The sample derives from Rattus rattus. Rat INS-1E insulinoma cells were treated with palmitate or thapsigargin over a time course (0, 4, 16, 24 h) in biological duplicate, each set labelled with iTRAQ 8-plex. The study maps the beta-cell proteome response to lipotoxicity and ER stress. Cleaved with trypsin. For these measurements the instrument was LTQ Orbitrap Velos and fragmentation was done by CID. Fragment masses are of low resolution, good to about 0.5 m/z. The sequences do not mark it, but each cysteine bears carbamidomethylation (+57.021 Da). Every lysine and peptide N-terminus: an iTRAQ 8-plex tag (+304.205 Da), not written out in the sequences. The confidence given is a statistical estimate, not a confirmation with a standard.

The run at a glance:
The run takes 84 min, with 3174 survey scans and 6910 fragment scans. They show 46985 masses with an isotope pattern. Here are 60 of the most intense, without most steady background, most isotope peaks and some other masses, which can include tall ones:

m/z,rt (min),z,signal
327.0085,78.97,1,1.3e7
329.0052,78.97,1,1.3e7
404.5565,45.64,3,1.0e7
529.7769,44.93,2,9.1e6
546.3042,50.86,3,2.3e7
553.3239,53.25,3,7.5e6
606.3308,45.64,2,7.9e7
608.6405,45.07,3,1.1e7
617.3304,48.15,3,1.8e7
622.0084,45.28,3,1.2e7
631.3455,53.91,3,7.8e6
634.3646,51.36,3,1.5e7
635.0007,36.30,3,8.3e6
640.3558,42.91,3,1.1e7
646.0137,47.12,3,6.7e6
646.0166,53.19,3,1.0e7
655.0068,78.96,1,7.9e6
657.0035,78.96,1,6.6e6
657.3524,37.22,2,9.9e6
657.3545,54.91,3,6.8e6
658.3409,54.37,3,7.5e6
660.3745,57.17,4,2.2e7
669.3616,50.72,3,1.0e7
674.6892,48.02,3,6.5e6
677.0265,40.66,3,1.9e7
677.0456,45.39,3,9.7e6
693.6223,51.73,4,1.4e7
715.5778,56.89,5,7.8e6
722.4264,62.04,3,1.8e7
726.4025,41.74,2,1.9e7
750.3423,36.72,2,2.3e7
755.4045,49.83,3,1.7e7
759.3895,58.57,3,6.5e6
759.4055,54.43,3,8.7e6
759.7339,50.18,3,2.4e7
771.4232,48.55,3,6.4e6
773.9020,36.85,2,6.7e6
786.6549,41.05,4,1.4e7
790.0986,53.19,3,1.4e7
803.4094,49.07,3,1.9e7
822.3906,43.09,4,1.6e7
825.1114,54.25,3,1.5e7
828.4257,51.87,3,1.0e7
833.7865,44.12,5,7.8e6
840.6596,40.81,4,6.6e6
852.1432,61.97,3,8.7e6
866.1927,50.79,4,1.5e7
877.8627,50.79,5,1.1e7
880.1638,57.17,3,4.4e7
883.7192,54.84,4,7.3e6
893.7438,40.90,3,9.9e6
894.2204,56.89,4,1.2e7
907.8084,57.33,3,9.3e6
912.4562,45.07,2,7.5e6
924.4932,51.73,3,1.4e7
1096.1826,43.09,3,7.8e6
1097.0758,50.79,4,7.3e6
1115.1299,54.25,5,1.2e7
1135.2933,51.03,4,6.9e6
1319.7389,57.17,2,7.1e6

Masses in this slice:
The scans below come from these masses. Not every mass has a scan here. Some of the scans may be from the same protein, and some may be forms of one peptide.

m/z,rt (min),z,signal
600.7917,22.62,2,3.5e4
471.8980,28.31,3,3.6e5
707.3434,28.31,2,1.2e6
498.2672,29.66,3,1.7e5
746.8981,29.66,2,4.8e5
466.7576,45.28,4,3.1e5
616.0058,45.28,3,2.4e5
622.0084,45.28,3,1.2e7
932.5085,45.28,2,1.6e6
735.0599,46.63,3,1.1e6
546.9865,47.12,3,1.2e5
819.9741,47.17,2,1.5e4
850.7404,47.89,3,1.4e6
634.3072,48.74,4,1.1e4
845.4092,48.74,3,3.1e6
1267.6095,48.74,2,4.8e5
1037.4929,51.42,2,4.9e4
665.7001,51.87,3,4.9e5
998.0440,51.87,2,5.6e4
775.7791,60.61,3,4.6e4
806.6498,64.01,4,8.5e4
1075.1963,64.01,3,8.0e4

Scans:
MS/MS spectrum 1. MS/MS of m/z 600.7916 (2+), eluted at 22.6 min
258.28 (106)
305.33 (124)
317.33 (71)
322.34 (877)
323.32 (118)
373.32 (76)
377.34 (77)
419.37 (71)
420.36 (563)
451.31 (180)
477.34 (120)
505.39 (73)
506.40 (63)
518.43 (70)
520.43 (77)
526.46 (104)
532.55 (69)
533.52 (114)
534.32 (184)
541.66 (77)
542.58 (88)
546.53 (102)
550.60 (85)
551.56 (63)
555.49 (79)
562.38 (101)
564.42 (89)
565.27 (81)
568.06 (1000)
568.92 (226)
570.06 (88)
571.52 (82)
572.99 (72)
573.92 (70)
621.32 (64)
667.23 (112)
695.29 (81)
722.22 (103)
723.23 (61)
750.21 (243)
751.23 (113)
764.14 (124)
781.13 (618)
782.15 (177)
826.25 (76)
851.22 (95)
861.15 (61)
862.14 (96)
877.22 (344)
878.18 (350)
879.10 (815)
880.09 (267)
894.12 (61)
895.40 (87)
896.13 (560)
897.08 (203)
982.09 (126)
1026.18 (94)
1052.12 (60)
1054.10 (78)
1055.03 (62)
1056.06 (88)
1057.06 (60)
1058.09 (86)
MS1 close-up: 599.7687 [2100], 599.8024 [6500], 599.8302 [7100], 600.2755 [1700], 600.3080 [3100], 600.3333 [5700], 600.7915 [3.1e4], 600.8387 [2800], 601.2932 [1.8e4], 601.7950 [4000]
Candidates: {"DNSEEFR": "98%"}
From: Ataxin 2-like (Atxn2l, A0A0G2JYE0, Rattus norvegicus)
Identified fragments:
  322.34 y2
  420.36 b1
  451.31 y3
  534.32 b2
  621.32 b3
  667.23 y5
  750.21 b4
  751.23 b4 isotope
  781.13 y6
  782.15 y6 isotope

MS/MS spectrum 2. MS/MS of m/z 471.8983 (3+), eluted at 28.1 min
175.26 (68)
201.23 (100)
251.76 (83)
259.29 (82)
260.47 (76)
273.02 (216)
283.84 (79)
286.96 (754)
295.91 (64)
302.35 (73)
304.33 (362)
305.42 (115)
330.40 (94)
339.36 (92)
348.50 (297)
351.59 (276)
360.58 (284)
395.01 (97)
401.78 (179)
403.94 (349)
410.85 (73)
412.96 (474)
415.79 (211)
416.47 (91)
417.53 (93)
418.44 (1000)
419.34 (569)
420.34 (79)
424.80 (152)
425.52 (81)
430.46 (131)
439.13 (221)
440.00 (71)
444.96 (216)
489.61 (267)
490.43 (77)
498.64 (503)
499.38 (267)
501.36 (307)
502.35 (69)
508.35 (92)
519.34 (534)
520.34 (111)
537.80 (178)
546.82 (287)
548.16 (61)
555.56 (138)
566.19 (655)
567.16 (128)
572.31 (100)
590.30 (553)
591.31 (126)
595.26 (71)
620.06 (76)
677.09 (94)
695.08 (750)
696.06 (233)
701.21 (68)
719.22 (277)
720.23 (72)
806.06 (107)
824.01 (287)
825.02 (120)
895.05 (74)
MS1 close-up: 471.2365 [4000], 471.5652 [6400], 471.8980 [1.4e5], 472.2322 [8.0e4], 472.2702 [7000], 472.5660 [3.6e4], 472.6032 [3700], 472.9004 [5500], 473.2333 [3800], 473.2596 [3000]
Candidates: {"LTAEEM(ox)DER": "99%"}
From: IQ motif containing GTPase activating protein 1 (Iqgap1, A0A8I6AJK7, Rattus norvegicus)
Identified fragments:
  175.26 y1
  283.84 y4++
  304.33 y2
  348.50 y5++
  360.58 b4++
  412.96 y6++
  415.79 b5-H2O++
  418.44 b1
  424.80 b5++
  498.64 y8++ or b6++
  501.36 b2-H2O
  502.35 b2-H2O isotope
  519.34 b2
  520.34 b2 isotope
  546.82 b7-H2O++
  548.16 y4-H2O
  566.19 y4
  567.16 y4 isotope
  572.31 b3-H2O
  590.30 b3
  591.31 b3 isotope
  695.08 y5
  696.06 y5 isotope
  719.22 b4
  720.23 b4 isotope

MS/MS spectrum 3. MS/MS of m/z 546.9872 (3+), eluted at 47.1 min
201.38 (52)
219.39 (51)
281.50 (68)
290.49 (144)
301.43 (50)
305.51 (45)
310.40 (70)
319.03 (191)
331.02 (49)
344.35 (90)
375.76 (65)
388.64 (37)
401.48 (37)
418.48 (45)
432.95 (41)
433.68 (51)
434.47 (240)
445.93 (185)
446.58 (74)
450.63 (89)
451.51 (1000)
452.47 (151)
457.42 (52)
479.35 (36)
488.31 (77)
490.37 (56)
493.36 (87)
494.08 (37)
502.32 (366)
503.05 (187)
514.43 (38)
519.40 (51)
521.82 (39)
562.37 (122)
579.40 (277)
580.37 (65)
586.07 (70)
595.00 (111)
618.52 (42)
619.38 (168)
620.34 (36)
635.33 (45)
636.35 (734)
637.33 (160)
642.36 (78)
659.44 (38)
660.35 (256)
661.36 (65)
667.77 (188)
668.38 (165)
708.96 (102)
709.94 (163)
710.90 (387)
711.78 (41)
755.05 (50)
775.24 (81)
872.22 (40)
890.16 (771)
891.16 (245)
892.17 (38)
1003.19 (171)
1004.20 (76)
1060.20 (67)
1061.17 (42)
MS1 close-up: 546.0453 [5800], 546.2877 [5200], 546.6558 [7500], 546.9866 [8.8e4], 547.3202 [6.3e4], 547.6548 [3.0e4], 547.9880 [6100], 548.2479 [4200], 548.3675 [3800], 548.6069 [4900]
Candidates: {"EIIDDLGQK": "99%"}
From: tRNA (carboxymethyluridine(34)-5-O)-methyltransferase (Alkbh8, A0ABK0LFY7, Rattus norvegicus)
Identified fragments:
  290.49 y2++
  319.03 y3++
  432.95 y5++
  445.93 b5++
  451.51 y1
  452.47 y1 isotope
  490.37 y6++
  493.36 b6-H2O++
  502.32 b6++
  519.40 a2
  562.37 y2-NH3
  579.40 y2
  580.37 y2 isotope
  619.38 y3-NH3
  620.34 y3-NH3 isotope
  636.35 y3
  637.33 y3 isotope
  642.36 b3-H2O
  660.35 b3
  661.36 b3 isotope
  775.24 b4
  890.16 b5
  891.16 b5 isotope

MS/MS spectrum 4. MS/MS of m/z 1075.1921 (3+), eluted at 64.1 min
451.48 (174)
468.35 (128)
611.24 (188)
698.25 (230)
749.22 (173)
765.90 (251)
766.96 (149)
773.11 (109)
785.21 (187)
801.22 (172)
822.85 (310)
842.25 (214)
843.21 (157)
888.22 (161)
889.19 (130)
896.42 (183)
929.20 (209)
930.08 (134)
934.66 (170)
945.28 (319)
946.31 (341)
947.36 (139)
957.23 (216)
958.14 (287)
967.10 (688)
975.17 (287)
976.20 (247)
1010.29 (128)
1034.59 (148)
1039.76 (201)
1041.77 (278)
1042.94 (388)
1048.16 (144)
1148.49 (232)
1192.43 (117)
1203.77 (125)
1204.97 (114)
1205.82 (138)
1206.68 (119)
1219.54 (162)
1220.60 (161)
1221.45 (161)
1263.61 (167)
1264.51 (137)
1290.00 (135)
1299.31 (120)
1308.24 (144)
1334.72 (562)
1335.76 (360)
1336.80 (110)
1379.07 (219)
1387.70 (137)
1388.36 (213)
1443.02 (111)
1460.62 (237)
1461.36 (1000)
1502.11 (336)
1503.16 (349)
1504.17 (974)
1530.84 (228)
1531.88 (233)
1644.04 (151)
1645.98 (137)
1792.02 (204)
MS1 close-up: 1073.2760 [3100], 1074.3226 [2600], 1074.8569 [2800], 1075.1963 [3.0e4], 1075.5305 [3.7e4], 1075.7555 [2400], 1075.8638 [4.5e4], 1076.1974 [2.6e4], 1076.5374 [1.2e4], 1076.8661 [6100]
Candidates: {"YGLYSSPFDPVLFDLEM(ox)SGSSCK": "99%"}
From: Dual E2 ubiquitin-conjugating enzyme/E3 ubiquitin-protein ligase BIRC6 (Birc6, A0A0G2JZ53, Rattus norvegicus)
Identified fragments:
  468.35 b1
  611.24 y2
  698.25 y3
  765.90 b11++
  785.21 y4
  801.22 b4
  822.85 b12++
  842.25 y5
  929.20 y6
  930.08 y6 isotope
  945.28 y14++
  1010.29 b15++
  1148.49 b17++
  1219.54 b8
  1263.61 b20++
  1334.72 b9
  1335.76 b9 isotope
  1379.07 y22++
  1530.84 b11
  1531.88 b11 isotope

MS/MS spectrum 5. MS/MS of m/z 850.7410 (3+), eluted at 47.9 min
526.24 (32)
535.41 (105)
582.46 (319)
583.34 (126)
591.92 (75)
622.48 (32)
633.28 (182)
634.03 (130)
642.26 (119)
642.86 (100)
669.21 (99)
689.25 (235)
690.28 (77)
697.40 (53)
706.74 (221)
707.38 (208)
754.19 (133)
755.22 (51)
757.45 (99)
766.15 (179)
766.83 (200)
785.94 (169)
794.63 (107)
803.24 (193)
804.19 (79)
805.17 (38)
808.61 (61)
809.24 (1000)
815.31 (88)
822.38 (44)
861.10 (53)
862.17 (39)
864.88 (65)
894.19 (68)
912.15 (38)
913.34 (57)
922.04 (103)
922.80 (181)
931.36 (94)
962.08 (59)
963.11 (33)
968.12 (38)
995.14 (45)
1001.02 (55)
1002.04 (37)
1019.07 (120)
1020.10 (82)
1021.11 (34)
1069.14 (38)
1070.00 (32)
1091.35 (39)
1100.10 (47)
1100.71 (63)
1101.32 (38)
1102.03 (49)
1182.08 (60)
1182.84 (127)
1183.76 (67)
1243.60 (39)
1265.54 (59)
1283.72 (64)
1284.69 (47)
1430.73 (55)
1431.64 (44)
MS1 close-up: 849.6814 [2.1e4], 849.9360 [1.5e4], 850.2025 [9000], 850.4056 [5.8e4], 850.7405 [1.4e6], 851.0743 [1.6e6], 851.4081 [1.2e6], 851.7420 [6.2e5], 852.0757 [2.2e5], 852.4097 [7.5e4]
Candidates: {"SYNPSDTITFTGTGDP(ox)QLCR": "70%", "none of these": "30%"}
From: Ectonucleoside triphosphate diphosphohydrolase 3 (Entpd3, A0A0G2K5S7, Rattus norvegicus), if the peptide is right
Identified fragments:
  535.41 b7++
  642.26 b9++
  669.21 b3
  689.25 y5
  690.28 y5 isotope
  706.74 b10-H2O++
  757.45 b11-H2O++
  766.83 b11++
  785.94 b12-H2O++
  794.63 b12++
  931.36 b15++
  1265.54 b9-H2O
  1283.72 b9
  1284.69 b9 isotope
  1430.73 b10
  1431.64 b10 isotope

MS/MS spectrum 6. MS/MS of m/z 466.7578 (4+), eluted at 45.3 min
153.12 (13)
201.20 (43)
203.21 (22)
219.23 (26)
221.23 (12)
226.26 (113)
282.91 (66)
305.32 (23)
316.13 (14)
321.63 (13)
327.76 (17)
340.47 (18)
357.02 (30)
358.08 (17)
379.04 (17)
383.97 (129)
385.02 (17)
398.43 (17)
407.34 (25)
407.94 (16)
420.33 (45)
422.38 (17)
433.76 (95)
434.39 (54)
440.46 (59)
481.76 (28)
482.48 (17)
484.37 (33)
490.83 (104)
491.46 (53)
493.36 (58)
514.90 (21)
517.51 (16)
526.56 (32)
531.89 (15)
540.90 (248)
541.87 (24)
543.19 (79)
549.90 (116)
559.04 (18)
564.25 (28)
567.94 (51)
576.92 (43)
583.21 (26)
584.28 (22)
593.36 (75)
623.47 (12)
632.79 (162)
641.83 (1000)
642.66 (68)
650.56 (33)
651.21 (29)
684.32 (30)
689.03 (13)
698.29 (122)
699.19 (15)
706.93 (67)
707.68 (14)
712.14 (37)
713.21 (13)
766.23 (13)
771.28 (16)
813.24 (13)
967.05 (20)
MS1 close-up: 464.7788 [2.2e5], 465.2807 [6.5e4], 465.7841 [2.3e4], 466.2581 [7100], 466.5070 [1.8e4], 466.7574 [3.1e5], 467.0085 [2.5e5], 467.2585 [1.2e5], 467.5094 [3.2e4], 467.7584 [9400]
Candidates: {"DYETATLSDIK": "99%"}
From: Alpha-actinin-4 (Actn4, Q9QXQ0, Rattus norvegicus)
Identified fragments:
  226.26 y1++
  383.97 y4++
  420.33 b1
  433.76 b5-H2O++
  440.46 y5++
  484.37 b6-H2O++
  490.83 y6++
  493.36 b6++
  526.56 y7++
  540.90 b7-H2O++
  549.90 b7++
  564.25 y2
  576.92 y8++
  583.21 b2
  593.36 b8++
  632.79 y9-H2O++ or y9-NH3++
  641.83 y9++ or b9-H2O++
  684.32 a3
  698.29 b10-H2O++

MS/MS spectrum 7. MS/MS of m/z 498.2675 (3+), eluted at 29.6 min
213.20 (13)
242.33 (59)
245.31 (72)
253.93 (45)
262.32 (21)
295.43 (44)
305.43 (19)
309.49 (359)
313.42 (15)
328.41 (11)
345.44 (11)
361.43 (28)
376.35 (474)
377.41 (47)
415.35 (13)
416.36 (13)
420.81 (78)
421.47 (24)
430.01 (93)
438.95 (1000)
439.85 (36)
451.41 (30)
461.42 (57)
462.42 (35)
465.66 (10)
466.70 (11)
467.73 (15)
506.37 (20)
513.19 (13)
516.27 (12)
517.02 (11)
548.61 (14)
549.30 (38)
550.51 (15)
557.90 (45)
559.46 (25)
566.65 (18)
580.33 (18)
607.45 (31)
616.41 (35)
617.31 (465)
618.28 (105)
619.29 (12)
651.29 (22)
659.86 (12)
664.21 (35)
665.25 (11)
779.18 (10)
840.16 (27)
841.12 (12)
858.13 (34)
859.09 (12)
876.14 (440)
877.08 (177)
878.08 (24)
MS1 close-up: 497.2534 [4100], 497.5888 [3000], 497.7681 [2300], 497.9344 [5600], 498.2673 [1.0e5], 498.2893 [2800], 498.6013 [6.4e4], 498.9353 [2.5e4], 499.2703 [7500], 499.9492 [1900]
Candidates: {"ALQPDDSTVSR": "99%"}
From: HEAT repeat-containing protein 6 (Heatr6, A1EC95, Rattus norvegicus)
Identified fragments:
  262.32 y2
  309.49 b3++
  376.35 b1
  377.41 b1 isotope
  430.01 y8-H2O++ or y8-NH3++
  438.95 y8++
  461.42 a2
  549.30 y5
  557.90 b8-H2O++
  559.46 y10++
  607.45 b9-H2O++
  616.41 b9++
  617.31 b3
  618.28 b3 isotope
  664.21 y6
  665.25 y6 isotope
  876.14 y8
  877.08 y8 isotope

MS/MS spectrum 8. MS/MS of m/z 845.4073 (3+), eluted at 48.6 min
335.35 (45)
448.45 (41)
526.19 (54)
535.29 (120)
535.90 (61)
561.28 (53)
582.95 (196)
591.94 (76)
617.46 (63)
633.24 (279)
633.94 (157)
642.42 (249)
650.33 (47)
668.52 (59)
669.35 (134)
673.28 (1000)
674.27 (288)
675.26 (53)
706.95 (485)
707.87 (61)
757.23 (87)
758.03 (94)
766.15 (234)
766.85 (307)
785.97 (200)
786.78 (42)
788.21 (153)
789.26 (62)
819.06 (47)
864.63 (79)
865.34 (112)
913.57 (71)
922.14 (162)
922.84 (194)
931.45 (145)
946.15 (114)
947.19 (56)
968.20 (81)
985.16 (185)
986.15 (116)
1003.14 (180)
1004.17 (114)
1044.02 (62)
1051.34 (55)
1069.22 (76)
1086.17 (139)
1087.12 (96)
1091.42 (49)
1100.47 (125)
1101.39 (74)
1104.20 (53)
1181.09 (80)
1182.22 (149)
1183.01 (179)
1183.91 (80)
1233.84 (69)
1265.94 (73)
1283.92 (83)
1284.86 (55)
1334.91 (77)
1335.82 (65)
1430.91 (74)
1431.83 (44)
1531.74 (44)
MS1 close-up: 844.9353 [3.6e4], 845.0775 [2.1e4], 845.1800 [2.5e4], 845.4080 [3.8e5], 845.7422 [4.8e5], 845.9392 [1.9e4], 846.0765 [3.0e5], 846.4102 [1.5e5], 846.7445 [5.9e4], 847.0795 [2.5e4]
Candidates: {"SYNPSDTITFTGTGDPQLCR": "99%"}
From: Ectonucleoside triphosphate diphosphohydrolase 3 (Entpd3, A0A0G2K5S7, Rattus norvegicus)
Identified fragments:
  535.29 b7++
  642.42 b9++
  669.35 b3
  673.28 y5
  674.27 y5 isotope
  706.95 b10-H2O++
  757.23 b11-H2O++
  766.85 b11++
  785.97 b12-H2O++
  788.21 y6
  789.26 y6 isotope
  931.45 b15++
  946.15 y8
  947.19 y8 isotope
  968.20 b6
  1003.14 y9
  1004.17 y9 isotope
  1044.02 b17++
  1051.34 b7-H2O
  1069.22 b7
  1091.42 b18-H2O++
  1100.47 b18++
  1104.20 y10
  1182.22 b8
  1531.74 b11

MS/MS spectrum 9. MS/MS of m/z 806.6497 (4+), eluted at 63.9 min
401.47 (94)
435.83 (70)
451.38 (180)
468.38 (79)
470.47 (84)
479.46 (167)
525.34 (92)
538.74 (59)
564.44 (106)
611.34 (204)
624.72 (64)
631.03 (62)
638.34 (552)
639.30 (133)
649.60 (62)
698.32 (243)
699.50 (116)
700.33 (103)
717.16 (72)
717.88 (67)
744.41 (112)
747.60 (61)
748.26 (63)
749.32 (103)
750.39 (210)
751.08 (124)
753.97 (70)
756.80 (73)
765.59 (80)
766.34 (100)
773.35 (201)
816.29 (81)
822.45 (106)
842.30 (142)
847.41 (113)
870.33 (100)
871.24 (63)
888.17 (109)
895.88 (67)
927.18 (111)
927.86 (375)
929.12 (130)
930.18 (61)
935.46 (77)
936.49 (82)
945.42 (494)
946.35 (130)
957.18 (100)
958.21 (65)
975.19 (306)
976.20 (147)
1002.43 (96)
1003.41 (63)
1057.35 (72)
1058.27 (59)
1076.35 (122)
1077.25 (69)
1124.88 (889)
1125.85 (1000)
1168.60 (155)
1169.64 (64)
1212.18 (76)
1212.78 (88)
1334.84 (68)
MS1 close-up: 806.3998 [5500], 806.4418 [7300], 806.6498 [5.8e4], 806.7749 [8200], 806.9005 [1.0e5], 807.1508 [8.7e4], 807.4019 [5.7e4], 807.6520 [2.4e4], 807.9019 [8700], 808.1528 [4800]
Same neutral mass as scan 4, in a different charge state and at about the same time. The peaks in common include scan 4's b11++, b12++, y2, y3, y5, y6 and y14++.
Candidates: {"YGLYSSPFDPVLFDLEM(ox)SGSSCK": "99%"}
From: Dual E2 ubiquitin-conjugating enzyme/E3 ubiquitin-protein ligase BIRC6 (Birc6, A0A0G2JZ53, Rattus norvegicus)
Identified fragments:
  451.38 y1
  525.34 b2
  538.74 y7++
  611.34 y2
  638.34 b3
  639.30 b3 isotope
  698.32 y3
  699.50 y3 isotope
  717.16 y10++
  756.80 b11-H2O++
  766.34 b11++
  773.35 a4
  822.45 b12++
  842.30 y5
  847.41 y12++
  870.33 b5-H2O
  871.24 b5-H2O isotope
  895.88 b13++
  929.12 y6
  930.18 y6 isotope
  936.49 y14-H2O++
  945.42 y14++
  975.19 b6
  976.20 b6 isotope
  1076.35 y7
  1077.25 y7 isotope
  1124.88 y17++
  1168.60 y18++
  1212.18 y19++

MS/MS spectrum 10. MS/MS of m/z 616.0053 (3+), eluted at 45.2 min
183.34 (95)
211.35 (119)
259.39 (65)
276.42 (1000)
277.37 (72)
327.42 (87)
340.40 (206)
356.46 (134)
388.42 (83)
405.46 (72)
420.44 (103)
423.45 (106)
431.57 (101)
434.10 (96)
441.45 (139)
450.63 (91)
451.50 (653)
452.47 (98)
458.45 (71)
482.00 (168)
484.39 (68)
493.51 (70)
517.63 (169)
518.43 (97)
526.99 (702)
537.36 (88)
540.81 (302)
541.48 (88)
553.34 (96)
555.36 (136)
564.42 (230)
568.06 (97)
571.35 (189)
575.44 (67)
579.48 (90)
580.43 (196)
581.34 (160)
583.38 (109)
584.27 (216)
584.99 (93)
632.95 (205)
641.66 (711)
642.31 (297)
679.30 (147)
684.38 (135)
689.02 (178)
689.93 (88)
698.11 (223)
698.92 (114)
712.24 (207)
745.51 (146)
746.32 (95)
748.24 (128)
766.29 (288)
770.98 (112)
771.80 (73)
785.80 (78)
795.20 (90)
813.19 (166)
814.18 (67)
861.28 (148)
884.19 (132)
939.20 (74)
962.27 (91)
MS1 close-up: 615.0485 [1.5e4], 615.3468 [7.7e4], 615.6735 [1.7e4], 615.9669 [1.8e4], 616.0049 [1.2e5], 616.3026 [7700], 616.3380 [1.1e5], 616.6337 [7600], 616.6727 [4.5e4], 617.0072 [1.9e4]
Compared with scan 6, this peptide measures about 18.01 Da lighter. Recurring here: scan 6's b2 and y2. Shifted by that mass, divided by the ion's charge: that scan's b6++ to 484.39, b7++ to 540.81, b8++ to 584.27, y6++ to 482.00, y8++ to 568.06.
Candidates: {"DYETAT(-h2o)LSDIK": "80%", "none of these": "20%"}
From: Alpha-actinin-4 (Actn4, Q9QXQ0, Rattus norvegicus), if the peptide is right
Identified fragments:
  451.50 y1
  452.47 y1 isotope
  482.00 y6++
  484.39 b6++
  540.81 b7++
  564.42 y2
  568.06 y8++
  575.44 b8-H2O++
  583.38 b2
  584.27 b8++
  641.66 b9++
  679.30 y3
  712.24 b3
  766.29 y4
  795.20 b4-H2O
  813.19 b4
  814.18 b4 isotope
  884.19 b5

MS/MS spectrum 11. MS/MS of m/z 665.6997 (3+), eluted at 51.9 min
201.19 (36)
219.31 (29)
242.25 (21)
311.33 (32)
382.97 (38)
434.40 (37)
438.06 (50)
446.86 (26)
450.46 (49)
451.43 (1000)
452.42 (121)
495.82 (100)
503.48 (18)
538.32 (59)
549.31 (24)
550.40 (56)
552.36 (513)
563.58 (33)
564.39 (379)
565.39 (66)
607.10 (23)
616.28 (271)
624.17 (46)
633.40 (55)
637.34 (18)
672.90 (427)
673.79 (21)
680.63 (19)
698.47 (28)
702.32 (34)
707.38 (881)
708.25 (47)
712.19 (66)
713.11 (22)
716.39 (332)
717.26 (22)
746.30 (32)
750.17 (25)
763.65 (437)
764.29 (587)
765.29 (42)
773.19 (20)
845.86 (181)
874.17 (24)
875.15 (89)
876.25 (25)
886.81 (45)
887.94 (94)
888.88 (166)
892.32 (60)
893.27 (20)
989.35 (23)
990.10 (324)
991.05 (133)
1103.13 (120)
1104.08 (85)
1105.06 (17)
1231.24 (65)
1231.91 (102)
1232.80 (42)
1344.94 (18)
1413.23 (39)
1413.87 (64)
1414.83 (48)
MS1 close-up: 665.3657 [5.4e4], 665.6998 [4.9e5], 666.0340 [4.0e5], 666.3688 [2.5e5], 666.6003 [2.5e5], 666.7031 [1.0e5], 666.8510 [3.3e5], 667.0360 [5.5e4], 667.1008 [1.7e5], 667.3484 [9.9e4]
Candidates: {"EDYYDIQLSIK": "99%"}
From: Ubiquitin carboxyl-terminal hydrolase 7 (Usp7, Q4VSI4, Rattus norvegicus)
Identified fragments:
  446.86 y5++
  451.43 y1
  452.42 y1 isotope
  495.82 b5++
  552.36 b6++
  564.39 y2
  565.39 y2 isotope
  607.10 b7-H2O++
  616.28 b7++
  672.90 b8++
  707.38 b9-H2O++
  712.19 b3
  713.11 b3 isotope
  716.39 b9++
  746.30 y4-H2O
  763.65 b10-H2O++
  764.29 y4
  765.29 y4 isotope
  875.15 b4
  876.25 b4 isotope
  892.32 y5
  893.27 y5 isotope
  990.10 b5
  991.05 b5 isotope
  1103.13 b6
  1104.08 b6 isotope
  1231.24 b7

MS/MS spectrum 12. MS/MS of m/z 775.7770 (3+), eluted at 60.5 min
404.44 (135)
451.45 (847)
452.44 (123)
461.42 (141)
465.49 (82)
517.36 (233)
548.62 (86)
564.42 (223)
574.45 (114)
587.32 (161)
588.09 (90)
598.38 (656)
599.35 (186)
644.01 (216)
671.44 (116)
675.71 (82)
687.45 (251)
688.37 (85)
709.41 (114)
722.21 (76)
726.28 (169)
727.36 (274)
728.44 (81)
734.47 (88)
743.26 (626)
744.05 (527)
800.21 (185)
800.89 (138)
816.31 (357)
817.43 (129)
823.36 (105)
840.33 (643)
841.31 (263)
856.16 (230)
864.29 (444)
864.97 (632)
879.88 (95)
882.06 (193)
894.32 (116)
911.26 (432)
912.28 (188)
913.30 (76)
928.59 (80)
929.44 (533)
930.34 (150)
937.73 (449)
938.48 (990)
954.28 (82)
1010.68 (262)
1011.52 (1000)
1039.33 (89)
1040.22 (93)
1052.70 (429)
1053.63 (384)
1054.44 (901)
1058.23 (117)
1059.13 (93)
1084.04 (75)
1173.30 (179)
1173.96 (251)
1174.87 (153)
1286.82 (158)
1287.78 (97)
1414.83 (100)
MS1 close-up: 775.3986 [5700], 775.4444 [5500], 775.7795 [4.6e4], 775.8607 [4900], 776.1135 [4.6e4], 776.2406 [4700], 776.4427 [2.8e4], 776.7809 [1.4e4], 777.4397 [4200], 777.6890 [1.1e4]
Candidates: {"GVLLEIEDLQANQFK": "99%"}
From: IQ motif containing GTPase activating protein 1 (Iqgap1, A0A8I6AJK7, Rattus norvegicus)
Identified fragments:
  451.45 y1
  452.44 y1 isotope
  461.42 b2
  574.45 b3
  587.32 b8++
  598.38 y2
  599.35 y2 isotope
  644.01 b9++
  687.45 b4
  688.37 b4 isotope
  709.41 y3-NH3
  726.28 y3
  734.47 b11-H2O++
  743.26 b11++
  800.89 b12++
  816.31 b5
  817.43 b5 isotope
  823.36 y4-NH3
  840.33 y4
  841.31 y4 isotope
  864.97 b13++
  911.26 y5
  912.28 y5 isotope
  929.44 b6
  930.34 b6 isotope
  938.48 b14++
  1039.33 y6
  1286.82 b9
  1287.78 b9 isotope
  1414.83 b10

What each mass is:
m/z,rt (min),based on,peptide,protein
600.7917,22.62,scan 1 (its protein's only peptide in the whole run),DNSEEFR,Atxn2l (rests on one peptide)
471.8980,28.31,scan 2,LTAEEM(ox)DER,Iqgap1
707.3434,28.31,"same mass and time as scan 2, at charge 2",LTAEEM(ox)DER,Iqgap1
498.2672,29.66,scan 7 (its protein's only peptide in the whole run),ALQPDDSTVSR,Heatr6 (rests on one peptide)
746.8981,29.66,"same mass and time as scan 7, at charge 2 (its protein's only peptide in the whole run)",ALQPDDSTVSR,Heatr6 (rests on one peptide)
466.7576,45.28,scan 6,DYETATLSDIK,Actn4
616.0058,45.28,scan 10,DYETAT(-h2o)LSDIK (uncertain),"Actn4, if the peptide is right"
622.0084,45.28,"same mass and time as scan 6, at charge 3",DYETATLSDIK,Actn4
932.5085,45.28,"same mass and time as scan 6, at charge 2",DYETATLSDIK,Actn4
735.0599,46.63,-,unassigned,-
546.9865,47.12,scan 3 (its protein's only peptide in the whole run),EIIDDLGQK,Alkbh8 (rests on one peptide)
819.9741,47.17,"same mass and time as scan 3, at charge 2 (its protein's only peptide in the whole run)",EIIDDLGQK,Alkbh8 (rests on one peptide)
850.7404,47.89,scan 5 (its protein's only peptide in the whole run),SYNPSDTITFTGTGDP(ox)QLCR (uncertain),"Entpd3, if the peptide is right (rests on one peptide)"
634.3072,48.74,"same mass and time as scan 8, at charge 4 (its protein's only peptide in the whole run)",SYNPSDTITFTGTGDPQLCR,Entpd3 (rests on one peptide)
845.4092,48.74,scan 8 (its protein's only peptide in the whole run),SYNPSDTITFTGTGDPQLCR,Entpd3 (rests on one peptide)
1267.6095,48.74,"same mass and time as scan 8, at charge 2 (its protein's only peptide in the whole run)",SYNPSDTITFTGTGDPQLCR,Entpd3 (rests on one peptide)
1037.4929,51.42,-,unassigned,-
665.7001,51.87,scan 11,EDYYDIQLSIK,Usp7
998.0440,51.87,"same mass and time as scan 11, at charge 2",EDYYDIQLSIK,Usp7
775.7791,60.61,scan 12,GVLLEIEDLQANQFK,Iqgap1
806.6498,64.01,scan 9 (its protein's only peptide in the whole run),YGLYSSPFDPVLFDLEM(ox)SGSSCK,Birc6 (rests on one peptide)
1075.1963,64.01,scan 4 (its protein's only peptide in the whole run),YGLYSSPFDPVLFDLEM(ox)SGSSCK,Birc6 (rests on one peptide)

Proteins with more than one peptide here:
- Scans 2 and 12: 2 peptides of IQ motif containing GTPase activating protein 1 (Iqgap1, A0A8I6AJK7, Rattus norvegicus). These scans cover residues 145-153 and 1691-1705 of its 1776 residues.